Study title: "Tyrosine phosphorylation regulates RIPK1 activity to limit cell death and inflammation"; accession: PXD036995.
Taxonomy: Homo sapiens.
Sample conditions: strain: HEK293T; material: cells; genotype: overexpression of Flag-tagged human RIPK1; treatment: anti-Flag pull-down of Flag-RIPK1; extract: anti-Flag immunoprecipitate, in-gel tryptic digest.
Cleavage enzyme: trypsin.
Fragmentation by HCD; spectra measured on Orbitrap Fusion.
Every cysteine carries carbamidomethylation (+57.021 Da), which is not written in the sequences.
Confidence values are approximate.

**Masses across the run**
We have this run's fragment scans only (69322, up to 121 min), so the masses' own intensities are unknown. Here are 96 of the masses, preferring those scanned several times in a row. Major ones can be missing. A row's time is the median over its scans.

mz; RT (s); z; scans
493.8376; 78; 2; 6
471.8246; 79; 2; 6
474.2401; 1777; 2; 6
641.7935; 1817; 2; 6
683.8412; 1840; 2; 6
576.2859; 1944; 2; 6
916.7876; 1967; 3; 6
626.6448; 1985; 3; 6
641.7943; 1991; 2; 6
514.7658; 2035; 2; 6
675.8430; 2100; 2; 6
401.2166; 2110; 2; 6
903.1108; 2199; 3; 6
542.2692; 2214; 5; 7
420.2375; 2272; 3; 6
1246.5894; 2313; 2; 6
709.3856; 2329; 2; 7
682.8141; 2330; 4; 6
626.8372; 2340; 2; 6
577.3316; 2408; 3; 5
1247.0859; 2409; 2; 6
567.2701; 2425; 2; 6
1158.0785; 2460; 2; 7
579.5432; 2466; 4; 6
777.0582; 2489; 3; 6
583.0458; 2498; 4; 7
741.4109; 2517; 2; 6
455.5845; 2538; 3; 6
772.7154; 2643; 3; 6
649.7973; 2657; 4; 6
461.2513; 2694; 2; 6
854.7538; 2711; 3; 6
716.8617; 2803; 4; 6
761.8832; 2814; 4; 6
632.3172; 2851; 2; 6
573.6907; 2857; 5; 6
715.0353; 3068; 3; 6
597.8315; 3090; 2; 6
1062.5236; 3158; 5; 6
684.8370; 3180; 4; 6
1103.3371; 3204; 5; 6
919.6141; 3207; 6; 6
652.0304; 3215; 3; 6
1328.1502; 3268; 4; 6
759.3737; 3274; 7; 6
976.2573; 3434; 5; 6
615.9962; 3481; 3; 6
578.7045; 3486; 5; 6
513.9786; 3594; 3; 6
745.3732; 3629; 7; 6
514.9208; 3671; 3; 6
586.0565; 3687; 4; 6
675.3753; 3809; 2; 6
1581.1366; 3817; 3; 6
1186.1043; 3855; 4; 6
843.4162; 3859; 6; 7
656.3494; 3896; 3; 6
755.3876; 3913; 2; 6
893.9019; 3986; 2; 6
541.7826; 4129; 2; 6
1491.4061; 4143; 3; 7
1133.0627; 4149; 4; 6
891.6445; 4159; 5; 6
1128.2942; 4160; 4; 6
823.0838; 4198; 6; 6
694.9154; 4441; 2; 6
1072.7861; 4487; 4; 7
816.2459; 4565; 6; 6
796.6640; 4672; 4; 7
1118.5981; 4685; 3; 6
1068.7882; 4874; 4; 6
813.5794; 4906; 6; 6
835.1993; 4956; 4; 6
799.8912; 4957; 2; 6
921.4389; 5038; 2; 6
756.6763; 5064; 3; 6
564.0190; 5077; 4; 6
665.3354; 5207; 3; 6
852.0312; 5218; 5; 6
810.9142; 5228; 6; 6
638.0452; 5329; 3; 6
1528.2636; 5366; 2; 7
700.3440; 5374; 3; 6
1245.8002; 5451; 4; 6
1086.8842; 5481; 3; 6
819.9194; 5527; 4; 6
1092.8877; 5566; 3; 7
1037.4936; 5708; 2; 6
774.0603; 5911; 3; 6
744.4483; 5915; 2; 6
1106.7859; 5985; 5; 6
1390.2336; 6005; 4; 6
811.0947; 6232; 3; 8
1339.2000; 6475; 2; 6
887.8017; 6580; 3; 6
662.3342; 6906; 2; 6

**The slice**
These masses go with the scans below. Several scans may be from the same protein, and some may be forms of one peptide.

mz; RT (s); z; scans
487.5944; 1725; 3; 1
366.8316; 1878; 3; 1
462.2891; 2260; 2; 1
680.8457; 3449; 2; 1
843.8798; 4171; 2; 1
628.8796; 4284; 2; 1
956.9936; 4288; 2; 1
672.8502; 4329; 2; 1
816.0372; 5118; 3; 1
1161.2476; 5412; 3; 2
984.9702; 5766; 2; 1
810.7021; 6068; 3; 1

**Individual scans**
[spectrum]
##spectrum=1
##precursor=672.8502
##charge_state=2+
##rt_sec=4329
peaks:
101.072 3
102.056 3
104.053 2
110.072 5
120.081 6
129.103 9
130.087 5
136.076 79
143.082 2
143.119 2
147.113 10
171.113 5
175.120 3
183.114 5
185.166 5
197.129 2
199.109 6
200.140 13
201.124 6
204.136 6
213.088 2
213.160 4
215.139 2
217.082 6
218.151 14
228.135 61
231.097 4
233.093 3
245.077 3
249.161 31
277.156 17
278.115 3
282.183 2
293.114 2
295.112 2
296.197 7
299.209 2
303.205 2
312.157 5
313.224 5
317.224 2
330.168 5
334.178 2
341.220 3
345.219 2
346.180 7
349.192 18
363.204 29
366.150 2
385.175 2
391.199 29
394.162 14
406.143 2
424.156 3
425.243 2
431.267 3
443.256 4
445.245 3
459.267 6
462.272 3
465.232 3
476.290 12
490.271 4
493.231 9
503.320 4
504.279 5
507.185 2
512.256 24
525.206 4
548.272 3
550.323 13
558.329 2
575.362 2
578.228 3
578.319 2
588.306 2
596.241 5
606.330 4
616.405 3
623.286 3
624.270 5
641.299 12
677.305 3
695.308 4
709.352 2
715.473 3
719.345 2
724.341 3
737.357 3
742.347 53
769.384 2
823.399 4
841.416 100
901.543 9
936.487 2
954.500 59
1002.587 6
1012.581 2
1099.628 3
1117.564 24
Peptide candidates: {"GGLYIVTEYMAK": "very strong, 99%"}
Assignments: {"imm. E": 102.056, "imm. M": 104.053, "y1-18": 129.103, "y1-17": 130.087, "imm. Y": 136.076, "internal-GL-28": 143.119, "y1": 147.113, "internal-GL": 171.113, "internal-IV-28": 185.166, "a3": 200.140, "y2-17": 201.124, "internal-TE-18": 213.088, "internal-IV": 213.160, "y2": 218.151, "b3": 228.135, "internal-TE": 231.097, "internal-LY-28": 249.161, "internal-LY": 277.156, "internal-EY": 293.114, "internal-YM": 295.112, "internal-VTE-18": 312.157, "internal-VTE": 330.168, "internal-GLY": 334.178, "y3": 349.192, "a4": 363.204, "internal-YMA": 366.150, "b4": 391.199, "internal-TEY": 394.162, "internal-EYM-18": 406.143, "internal-EYM": 424.156, "a5": 476.290, "internal-VTEY": 493.231, "b5": 504.279, "y4": 512.256, "internal-TEYM": 525.206, "y5-18": 623.286, "y5-17": 624.270, "y5": 641.299, "y6-18": 724.341, "y6": 742.347, "y7-18": 823.399, "y7": 841.416, "y8-18": 936.487, "y8": 954.500, "y9": 1117.564}

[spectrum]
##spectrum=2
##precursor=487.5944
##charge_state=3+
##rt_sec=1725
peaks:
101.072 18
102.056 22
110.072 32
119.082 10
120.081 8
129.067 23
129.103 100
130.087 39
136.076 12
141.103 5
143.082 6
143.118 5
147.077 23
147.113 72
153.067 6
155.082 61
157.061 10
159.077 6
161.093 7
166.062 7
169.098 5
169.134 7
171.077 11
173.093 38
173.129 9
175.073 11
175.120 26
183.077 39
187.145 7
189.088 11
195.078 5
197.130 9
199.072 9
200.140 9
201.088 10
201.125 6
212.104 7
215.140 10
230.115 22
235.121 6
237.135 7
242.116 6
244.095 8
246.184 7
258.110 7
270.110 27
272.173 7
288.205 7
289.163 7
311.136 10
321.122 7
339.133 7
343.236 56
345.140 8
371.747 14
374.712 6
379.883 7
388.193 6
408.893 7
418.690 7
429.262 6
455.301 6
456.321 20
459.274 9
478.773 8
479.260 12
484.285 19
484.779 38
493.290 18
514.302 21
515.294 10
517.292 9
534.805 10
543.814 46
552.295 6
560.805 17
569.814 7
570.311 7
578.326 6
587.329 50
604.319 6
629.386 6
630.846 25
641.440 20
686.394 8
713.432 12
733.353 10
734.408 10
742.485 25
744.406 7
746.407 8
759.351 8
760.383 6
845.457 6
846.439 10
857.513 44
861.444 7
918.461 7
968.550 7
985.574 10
Peptide candidates: {"EASSTQDTGKLPVK": "very strong, 99%"}
Assignments: {"imm. Q": 101.072, "a1": 102.056, "y1-18": 129.103, "y1-17": 130.087, "internal-SS-28": 147.077, "y1": 147.113, "internal-SS-18": 157.061, "internal-AS": 159.077, "internal-ST-28": 161.093, "internal-PV-28": 169.134, "internal-ST-18": 171.077, "a2": 173.093, "internal-SS": 175.073, "b2-18": 183.077, "internal-ST": 189.088, "internal-PV": 197.130, "b2": 201.088, "internal-TQ-18": 212.104, "internal-TQ": 230.115, "internal-QD": 244.095, "y2": 246.184, "b3-18": 270.110, "y3": 343.236, "internal-TQD": 345.140, "y7^2+": 371.747, "y8^2+": 429.262, "y4": 456.321, "y9-18^2+": 484.285, "y9-17^2+": 484.779, "y9^2+": 493.290, "y10-18^2+": 534.805, "y10^2+": 543.814, "y11-18^2+": 578.326, "y11^2+": 587.329, "y12^2+": 630.846, "y6": 641.440, "y7": 742.485, "y8": 857.513, "y9-17": 968.550, "y9": 985.574}

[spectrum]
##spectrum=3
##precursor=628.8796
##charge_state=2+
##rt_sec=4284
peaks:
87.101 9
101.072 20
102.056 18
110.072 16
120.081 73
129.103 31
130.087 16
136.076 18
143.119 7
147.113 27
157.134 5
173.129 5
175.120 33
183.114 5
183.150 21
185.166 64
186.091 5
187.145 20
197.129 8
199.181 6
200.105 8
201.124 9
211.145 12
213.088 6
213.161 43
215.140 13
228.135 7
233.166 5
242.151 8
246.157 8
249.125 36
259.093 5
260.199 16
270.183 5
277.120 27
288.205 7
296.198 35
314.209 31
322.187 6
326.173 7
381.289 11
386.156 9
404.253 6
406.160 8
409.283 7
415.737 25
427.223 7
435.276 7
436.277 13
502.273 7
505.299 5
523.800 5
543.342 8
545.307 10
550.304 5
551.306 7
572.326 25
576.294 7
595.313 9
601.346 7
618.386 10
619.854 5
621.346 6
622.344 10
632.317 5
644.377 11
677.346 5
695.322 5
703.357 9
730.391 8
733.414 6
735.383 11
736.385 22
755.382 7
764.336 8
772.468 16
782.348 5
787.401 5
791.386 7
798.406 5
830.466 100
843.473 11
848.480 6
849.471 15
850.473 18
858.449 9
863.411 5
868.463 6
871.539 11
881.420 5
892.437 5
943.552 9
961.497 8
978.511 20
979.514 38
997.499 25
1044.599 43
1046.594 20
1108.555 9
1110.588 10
Peptide candidates: {"LVTLPDITSVAK": "very strong, 99%"}
Assignments: {"y1-18": 129.103, "y1-17": 130.087, "y1": 147.113, "a2": 185.166, "y2-17": 201.124, "b2": 213.161, "b3-18": 296.198, "b3": 314.209, "internal-LPD": 326.173, "y4": 404.253, "b4-18": 409.283, "y8^2+": 415.737, "internal-TLPD": 427.223, "y5": 505.299, "y6": 618.386, "y7": 733.414, "y8": 830.466, "y9": 943.552, "y10": 1044.599}
Likely also present: HIEWESVLTNTAGCLR, charge 3, m/z 629.32; its peaks: y1 175.120, y2 288.205, y5 576.294, y6 677.346, b5 695.322, b6 782.348, y7 791.386, b7 881.420, y8 892.437

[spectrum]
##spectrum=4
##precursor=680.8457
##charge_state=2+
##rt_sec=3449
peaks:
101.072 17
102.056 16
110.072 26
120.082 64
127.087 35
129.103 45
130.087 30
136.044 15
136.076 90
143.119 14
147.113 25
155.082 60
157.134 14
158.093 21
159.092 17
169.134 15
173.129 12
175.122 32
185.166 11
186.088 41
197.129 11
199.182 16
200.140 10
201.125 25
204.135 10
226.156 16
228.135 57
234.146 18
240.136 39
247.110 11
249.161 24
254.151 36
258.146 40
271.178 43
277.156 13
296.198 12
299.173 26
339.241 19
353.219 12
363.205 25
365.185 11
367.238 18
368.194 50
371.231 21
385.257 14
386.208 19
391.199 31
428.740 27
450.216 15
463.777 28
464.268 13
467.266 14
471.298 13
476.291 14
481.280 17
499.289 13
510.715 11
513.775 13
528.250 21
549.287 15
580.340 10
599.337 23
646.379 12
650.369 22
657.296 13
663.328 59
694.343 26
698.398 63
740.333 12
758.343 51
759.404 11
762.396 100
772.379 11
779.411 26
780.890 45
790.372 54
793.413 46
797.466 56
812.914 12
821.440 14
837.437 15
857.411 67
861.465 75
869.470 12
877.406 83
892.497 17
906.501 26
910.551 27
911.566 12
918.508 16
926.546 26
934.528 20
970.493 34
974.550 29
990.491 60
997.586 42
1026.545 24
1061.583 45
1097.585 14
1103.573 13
Compared with scan 1, this peptide measures about 15.99 Da heavier. The peaks in common include scan 1's b3, b4 and y1. Moved by the same mass: that scan's y3 to 365.185, y4 to 528.250, y5 to 657.296, y6 to 758.343, y7 to 857.411.
Peptide candidates: {"GGLYIVTEYM[+15.9949]AK": "very strong, 99%"}
Assignments: {"imm. E": 102.056, "y1-18": 129.103, "y1-17": 130.087, "imm. Y": 136.076, "y1": 147.113, "a3": 200.140, "y2-17": 201.125, "b3": 228.135, "a4": 363.205, "y3": 365.185, "b4": 391.199, "y4": 528.250, "y5": 657.296, "y6-64": 694.343, "y6-18": 740.333, "y6": 758.343, "y7-64": 793.413, "y7": 857.411, "y8-64": 906.501, "y8": 970.493}
Likely also present: GSIIISPCVVCR, charge 2, m/z 680.86; its peaks: b3 258.146, b4 371.231, y6 790.372, y7 877.406, y8 990.491, y9 1103.573

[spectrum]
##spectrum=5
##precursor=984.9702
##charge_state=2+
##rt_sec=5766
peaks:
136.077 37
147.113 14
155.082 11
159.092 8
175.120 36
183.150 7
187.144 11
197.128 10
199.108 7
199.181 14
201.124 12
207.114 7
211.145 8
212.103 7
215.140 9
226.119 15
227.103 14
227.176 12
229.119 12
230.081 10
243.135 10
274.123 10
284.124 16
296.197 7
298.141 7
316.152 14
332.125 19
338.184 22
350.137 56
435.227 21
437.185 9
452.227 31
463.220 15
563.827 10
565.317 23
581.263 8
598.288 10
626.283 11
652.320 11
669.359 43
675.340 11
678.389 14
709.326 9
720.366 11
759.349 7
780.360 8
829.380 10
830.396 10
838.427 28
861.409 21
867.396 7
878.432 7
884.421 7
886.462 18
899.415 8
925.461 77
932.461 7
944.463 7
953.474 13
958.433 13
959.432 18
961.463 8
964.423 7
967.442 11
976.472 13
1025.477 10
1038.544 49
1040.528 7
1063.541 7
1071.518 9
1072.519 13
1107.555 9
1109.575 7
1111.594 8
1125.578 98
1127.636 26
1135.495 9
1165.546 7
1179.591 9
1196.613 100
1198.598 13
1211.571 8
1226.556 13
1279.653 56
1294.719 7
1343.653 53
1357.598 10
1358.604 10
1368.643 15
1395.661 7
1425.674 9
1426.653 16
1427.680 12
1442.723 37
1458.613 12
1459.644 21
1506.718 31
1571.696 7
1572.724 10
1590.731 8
Peptide candidates: {"FSDLYM[+15.9949]ASLSCLLNYR": "very strong, 99%"}
Assignments: {"imm. Y": 136.077, "y1": 175.120, "internal-LL-28": 199.181, "internal-SL": 201.124, "a2": 207.114, "internal-LL": 227.176, "internal-DL": 229.119, "internal-CL": 274.123, "internal-SDL-18": 298.141, "internal-SDL": 316.152, "b3-18": 332.125, "y2": 338.184, "b3": 350.137, "a4": 435.227, "y3": 452.227, "b4": 463.220, "y4": 565.317, "a5": 598.288, "b5": 626.283, "b6-64": 709.326, "b7-64": 780.360, "y6": 838.427, "b8-64": 867.396, "y7": 925.461, "y8": 1038.544, "y9": 1125.578, "y10-17": 1179.591, "y10": 1196.613, "y11-64": 1279.653, "y11": 1343.653, "y12-64": 1442.723, "y12": 1506.718}

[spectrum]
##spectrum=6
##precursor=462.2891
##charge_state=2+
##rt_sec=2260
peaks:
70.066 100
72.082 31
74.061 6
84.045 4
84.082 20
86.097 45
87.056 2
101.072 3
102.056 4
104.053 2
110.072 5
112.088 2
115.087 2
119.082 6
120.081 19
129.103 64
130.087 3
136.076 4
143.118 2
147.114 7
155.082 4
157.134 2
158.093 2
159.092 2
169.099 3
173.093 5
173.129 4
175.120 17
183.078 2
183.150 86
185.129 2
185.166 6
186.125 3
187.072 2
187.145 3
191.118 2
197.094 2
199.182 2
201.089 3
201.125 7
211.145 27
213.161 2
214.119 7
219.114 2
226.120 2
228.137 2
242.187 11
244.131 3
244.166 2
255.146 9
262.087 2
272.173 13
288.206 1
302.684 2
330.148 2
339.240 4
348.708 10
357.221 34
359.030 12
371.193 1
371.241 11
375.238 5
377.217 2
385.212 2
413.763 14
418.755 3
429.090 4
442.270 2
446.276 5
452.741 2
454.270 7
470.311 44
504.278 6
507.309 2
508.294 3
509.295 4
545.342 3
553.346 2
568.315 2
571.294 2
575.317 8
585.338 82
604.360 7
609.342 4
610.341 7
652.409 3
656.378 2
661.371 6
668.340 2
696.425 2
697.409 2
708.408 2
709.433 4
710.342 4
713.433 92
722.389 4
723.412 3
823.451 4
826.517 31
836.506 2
Peptide candidates: {"PLKDVVPR": "very strong, 99%"}
Assignments: {"imm. P": 70.066, "imm. V": 72.082, "imm. K-17": 84.082, "imm. L/I": 86.097, "imm. R-17": 112.088, "y1-17": 158.093, "y1": 175.120, "a2": 183.150, "b2": 211.145, "internal-LK": 242.187, "internal-KD": 244.131, "y2-17": 255.146, "y2": 272.173, "b3": 339.240, "y6-17^2+": 348.708, "y6^2+": 357.221, "y3": 371.241, "b7^2+": 375.238, "y7^2+": 413.763, "internal-KDVV": 442.270, "b4": 454.270, "y4": 470.311, "y5-17": 568.315, "y5": 585.338, "b6": 652.409, "y6": 713.433, "y7": 826.517}

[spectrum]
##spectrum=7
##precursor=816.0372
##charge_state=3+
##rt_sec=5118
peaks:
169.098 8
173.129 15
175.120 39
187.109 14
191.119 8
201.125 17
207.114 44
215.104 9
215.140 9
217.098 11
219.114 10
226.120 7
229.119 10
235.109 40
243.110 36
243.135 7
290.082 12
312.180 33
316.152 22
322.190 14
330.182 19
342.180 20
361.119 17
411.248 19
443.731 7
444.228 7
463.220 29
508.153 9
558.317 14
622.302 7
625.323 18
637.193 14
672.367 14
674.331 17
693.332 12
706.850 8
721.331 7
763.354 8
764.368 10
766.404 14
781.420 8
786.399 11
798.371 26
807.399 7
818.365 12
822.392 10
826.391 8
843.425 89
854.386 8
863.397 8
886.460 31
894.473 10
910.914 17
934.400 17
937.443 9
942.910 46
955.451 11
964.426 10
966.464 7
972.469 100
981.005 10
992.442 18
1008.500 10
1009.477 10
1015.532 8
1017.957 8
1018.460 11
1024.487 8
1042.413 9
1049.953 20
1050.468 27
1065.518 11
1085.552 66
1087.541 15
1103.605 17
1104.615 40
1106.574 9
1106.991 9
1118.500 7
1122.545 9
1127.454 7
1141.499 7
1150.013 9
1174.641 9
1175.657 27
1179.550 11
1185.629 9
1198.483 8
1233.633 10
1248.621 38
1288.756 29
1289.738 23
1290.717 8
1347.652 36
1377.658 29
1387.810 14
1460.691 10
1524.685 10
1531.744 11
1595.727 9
Peptide candidates: {"FSLDVCEAM[+15.9949]EYLEGNNFVHR": "very strong, 99%"}
Assignments: {"internal-SL-28": 173.129, "y1": 175.120, "internal-DV-28": 187.109, "internal-SL": 201.125, "a2": 207.114, "internal-DV": 215.104, "internal-LE-28": 215.140, "b2-18": 217.098, "internal-LD": 229.119, "b2": 235.109, "internal-LE": 243.135, "internal-CE": 290.082, "y2": 312.180, "internal-SLD": 316.152, "b3-18": 330.182, "internal-CEA": 361.119, "y3": 411.248, "b4": 463.220, "internal-CEAM[+15.9949]": 508.153, "y4": 558.317, "y5": 672.367, "y6": 786.399, "y13^2+": 798.371, "y7": 843.425, "y14-17^2+": 854.386, "y15-64^2+": 910.914, "y15-17^2+": 934.400, "y15^2+": 942.910, "y8-17": 955.451, "y8": 972.469, "y16^2+": 992.442, "y17-64^2+": 1017.957, "y17-64^2+ M+1": 1018.460, "y17^2+": 1049.953, "y9": 1085.552, "y19-17^2+": 1141.499, "y19^2+": 1150.013, "b10": 1198.483, "y10": 1248.621, "y11": 1377.658, "y12-64": 1460.691, "y12": 1524.685, "y13-64": 1531.744, "y13": 1595.727}

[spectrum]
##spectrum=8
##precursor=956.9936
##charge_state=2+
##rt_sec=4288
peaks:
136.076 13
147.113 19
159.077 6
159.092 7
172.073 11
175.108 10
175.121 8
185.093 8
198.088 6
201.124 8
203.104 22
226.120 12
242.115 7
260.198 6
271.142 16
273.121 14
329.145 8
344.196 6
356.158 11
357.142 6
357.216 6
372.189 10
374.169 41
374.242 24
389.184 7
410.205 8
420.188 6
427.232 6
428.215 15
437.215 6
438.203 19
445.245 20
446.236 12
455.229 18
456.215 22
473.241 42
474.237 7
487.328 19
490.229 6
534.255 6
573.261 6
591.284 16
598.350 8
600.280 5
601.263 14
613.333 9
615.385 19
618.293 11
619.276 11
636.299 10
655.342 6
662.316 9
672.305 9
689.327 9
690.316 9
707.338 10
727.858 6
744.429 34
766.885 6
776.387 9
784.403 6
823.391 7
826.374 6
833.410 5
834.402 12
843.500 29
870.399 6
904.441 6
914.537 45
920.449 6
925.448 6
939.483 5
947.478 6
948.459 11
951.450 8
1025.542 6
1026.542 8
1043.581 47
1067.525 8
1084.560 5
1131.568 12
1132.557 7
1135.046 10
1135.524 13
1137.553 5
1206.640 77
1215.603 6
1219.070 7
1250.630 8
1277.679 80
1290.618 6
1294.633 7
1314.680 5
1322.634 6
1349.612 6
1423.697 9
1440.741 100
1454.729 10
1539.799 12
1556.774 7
Peptide candidates: {"TTGNVYAYEAVEQLNIK": "very strong, 99%"}
Assignments: {"imm. Y": 136.076, "y1": 147.113, "internal-TG": 159.077, "internal-GN": 172.073, "a2": 175.108, "b2-18": 185.093, "b2": 203.104, "b3-18": 242.115, "y2": 260.198, "internal-GNV": 271.142, "internal-TGN": 273.121, "b4-18": 356.158, "b4-17": 357.142, "y3-17": 357.216, "internal-TGNV": 372.189, "b4": 374.169, "y3": 374.242, "internal-AVEQ": 428.215, "a5": 445.245, "b5-18": 455.229, "b5-17": 456.215, "b5": 473.241, "y4": 487.328, "y5-17": 598.350, "y5": 615.385, "b6-18": 618.293, "b6-17": 619.276, "b6": 636.299, "b7-18": 689.327, "b7-17": 690.316, "b7": 707.338, "y6": 744.429, "y7": 843.500, "b8": 870.399, "y8": 914.537, "y9-17": 1026.542, "y9": 1043.581, "y10": 1206.640, "y11": 1277.679, "y12": 1440.741, "y13": 1539.799}

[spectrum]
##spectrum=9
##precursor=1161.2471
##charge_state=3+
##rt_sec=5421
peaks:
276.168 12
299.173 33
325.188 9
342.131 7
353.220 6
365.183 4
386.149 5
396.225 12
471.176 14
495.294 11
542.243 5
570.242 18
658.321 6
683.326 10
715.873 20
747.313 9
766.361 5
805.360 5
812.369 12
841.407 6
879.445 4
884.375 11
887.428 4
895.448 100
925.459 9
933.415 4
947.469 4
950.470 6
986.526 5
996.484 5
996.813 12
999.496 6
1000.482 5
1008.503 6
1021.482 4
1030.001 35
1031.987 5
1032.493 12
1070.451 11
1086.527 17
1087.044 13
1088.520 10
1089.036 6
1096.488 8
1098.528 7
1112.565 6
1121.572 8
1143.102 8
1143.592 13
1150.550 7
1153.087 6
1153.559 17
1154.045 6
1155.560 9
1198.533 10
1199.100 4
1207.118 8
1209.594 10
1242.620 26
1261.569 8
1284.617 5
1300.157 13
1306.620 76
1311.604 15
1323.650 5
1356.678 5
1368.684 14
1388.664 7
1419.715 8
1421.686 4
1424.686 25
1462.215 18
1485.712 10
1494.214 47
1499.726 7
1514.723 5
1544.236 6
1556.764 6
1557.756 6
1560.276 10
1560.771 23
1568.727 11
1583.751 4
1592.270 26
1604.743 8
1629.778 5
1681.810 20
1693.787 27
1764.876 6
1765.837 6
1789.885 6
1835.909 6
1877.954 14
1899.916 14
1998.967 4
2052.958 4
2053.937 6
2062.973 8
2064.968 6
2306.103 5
Peptide candidates: {"GLQPVPDEEVIELYGGTQHIPLYQM[+15.9949]SGFYGK": "very strong, 99%"}
Assignments: {"b3": 299.173, "internal-QPV": 325.188, "internal-PDE": 342.131, "b4": 396.225, "internal-PDEE": 471.176, "b5": 495.294, "internal-PDEEV": 570.242, "y6": 658.321, "internal-PDEEVI": 683.326, "y7": 805.360, "y8": 933.415, "y17^2+": 950.470, "y19^2+": 1088.520, "y9": 1096.488, "precursor-17^3+": 1155.560, "y21^2+": 1209.594, "y11-64": 1242.620, "y11": 1306.620, "y23^2+": 1323.650, "y26-64^2+": 1462.215, "y26-17^2+": 1485.712, "y26^2+": 1494.214, "y13": 1556.764, "y13 M+1": 1557.756, "y28-64^2+": 1560.276, "y28-64^2+ M+1": 1560.771, "y28-17^2+": 1583.751, "y28^2+": 1592.270, "y17-64": 1835.909, "y17": 1899.916, "y18-64": 1998.967}

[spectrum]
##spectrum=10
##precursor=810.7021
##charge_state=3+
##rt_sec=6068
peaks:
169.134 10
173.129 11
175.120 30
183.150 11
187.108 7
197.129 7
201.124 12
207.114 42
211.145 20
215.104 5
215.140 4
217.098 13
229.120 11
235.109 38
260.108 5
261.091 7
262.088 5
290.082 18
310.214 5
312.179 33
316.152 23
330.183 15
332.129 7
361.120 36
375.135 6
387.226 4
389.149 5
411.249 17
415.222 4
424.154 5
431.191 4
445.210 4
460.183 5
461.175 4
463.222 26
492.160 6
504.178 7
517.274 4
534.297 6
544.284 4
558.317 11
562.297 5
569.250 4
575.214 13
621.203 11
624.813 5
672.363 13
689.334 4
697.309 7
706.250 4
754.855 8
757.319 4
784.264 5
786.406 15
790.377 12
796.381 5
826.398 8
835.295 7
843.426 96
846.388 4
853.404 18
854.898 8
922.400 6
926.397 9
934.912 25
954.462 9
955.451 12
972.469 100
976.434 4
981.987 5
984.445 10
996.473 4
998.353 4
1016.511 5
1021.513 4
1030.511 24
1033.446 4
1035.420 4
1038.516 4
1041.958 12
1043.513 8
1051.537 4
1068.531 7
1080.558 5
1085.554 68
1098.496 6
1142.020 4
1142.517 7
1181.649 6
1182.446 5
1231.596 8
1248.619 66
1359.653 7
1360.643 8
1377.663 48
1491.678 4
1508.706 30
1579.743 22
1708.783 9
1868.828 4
Compared with scan 7, the neutral mass is about 16.01 Da lighter. Shared peaks include scan 7's y4, y5, y6, y7, y8, y9, y10 and y11. Moved by the same mass, divided by the ion's charge: that scan's y12 to 1508.706, y13 to 1579.743, y13^2+ to 790.377, y15^2+ to 934.912, y16^2+ to 984.445.
Peptide candidates: {"FSLDVCEAMEYLEGNNFVHR": "very strong, 99%"}
Assignments: {"internal-SL-28": 173.129, "y1": 175.120, "internal-DV-28": 187.108, "internal-SL": 201.124, "a2": 207.114, "internal-DV": 215.104, "b2-18": 217.098, "internal-LD": 229.120, "b2": 235.109, "internal-VC": 260.108, "internal-ME": 261.091, "internal-CE-28": 262.088, "internal-CE": 290.082, "y2": 312.179, "internal-SLD": 316.152, "b3-18": 330.183, "internal-EAM": 332.129, "internal-CEA": 361.120, "internal-DVC": 375.135, "internal-VCE": 389.149, "y3": 411.249, "internal-SLDV": 415.222, "internal-MEY": 424.154, "b4-18": 445.210, "internal-EAME": 461.175, "b4": 463.222, "internal-CEAM": 492.160, "internal-DVCE": 504.178, "b5-18": 544.284, "y4": 558.317, "y10^2+": 624.813, "y5": 672.363, "y11^2+": 689.334, "y12^2+": 754.855, "y6": 786.406, "y13^2+": 790.377, "y7-17": 826.398, "y7": 843.426, "y14-17^2+": 846.388, "y14^2+": 854.898, "b8": 922.400, "y15-17^2+": 926.397, "y15^2+": 934.912, "y8-18": 954.462, "y8-17": 955.451, "y8": 972.469, "y16^2+": 984.445, "y17-17^2+": 1033.446, "y17^2+": 1041.958, "y9-17": 1068.531, "y9": 1085.554, "y18^2+": 1098.496, "y19^2+": 1142.020, "y19^2+ M+1": 1142.517, "y10-17": 1231.596, "y10": 1248.619, "y11-18": 1359.653, "y11-17": 1360.643, "y11": 1377.663, "y12-17": 1491.678, "y12": 1508.706, "y13": 1579.743, "y14": 1708.783, "y15": 1868.828}

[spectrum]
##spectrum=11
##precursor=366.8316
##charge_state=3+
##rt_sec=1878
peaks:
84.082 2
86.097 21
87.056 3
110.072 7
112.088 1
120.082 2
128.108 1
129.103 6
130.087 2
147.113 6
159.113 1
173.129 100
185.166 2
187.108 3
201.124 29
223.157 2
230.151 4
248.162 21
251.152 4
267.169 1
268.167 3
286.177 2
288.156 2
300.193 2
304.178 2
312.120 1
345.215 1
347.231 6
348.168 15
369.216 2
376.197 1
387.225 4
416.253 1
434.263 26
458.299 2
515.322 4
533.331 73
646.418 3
Peptide candidates: no reliable match
Several fragments fit a peptide of similar m/z: SLVSVTK, charge 2, m/z 367.23; its peaks: y1 147.113, b2 201.124, y2 248.162, b3 300.193, y3 347.231, b4 387.225, y4 434.263, y5 533.331, y6 646.418

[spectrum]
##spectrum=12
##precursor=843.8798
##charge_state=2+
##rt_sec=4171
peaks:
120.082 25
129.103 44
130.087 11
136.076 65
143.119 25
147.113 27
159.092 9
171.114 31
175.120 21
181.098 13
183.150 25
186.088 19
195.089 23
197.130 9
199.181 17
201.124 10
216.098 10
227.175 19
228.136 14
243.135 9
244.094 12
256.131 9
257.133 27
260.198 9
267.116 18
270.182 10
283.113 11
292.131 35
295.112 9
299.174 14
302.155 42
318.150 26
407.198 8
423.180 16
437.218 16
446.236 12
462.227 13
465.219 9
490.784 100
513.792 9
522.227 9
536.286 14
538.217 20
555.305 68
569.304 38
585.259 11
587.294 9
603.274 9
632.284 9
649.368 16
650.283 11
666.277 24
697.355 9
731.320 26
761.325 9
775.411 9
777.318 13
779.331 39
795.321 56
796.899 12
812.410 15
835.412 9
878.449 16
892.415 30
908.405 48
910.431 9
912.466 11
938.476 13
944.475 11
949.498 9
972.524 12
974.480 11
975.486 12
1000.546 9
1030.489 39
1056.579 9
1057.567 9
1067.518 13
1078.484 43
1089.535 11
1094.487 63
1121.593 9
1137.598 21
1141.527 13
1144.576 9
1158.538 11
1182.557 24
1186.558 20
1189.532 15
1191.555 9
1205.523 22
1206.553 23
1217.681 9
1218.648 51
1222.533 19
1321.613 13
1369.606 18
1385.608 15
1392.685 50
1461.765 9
Peptide candidates: {"GLMYQWIEQDM[+15.9949]EK": "strong, 90%", "GLM[+15.9949]YQWIEQDMEK": "very weak, 5%"}
Assignments for the leading candidate: {"y1-18": 129.103, "y1-17": 130.087, "imm. Y": 136.076, "a2": 143.119, "y1": 147.113, "imm. W": 159.092, "b2": 171.114, "b3": 302.155, "b4": 465.219, "y4": 538.217, "y5": 666.277, "y6-64": 731.320, "y6-18": 777.318, "y6": 795.321, "y7": 908.405, "y8-64": 1030.489, "y8": 1094.487, "y9-64": 1158.538, "y9-17": 1205.523, "y9": 1222.533, "y10-64": 1321.613, "y10": 1385.608}

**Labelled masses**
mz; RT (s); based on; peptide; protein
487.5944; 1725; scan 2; EASSTQDTGKLPVK; CSK
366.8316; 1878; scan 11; unknown; -
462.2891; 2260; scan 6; PLKDVVPR; CSK
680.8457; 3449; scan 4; GGLYIVTEYM[+15.9949]AK; CSK
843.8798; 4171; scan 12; GLMYQWIEQDM[+15.9949]EK (site uncertain); NT5DC2
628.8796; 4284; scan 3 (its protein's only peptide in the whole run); LVTLPDITSVAK; SDSL (rests on one peptide)
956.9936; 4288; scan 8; TTGNVYAYEAVEQLNIK; PPIL2
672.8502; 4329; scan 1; GGLYIVTEYMAK; CSK
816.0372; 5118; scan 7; FSLDVCEAM[+15.9949]EYLEGNNFVHR; CSK
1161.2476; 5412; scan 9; GLQPVPDEEVIELYGGTQHIPLYQM[+15.9949]SGFYGK; NT5DC2
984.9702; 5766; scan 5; FSDLYM[+15.9949]ASLSCLLNYR; NT5DC2
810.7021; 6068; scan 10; FSLDVCEAMEYLEGNNFVHR; CSK

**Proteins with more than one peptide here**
- Scans 1, 2, 4, 6, 7 and 10: 4 peptides of Tyrosine-protein kinase CSK (CSK, P41240). These scans cover residues 260-271, 294-313, 338-351 and 391-398 of its 450 residues.
- Scans 5, 9 and 12: 3 peptides of 5'-nucleotidase domain-containing protein 2 (NT5DC2, Q9H857). These scans cover residues 147-177, 230-242 and 465-480 of its 520 residues.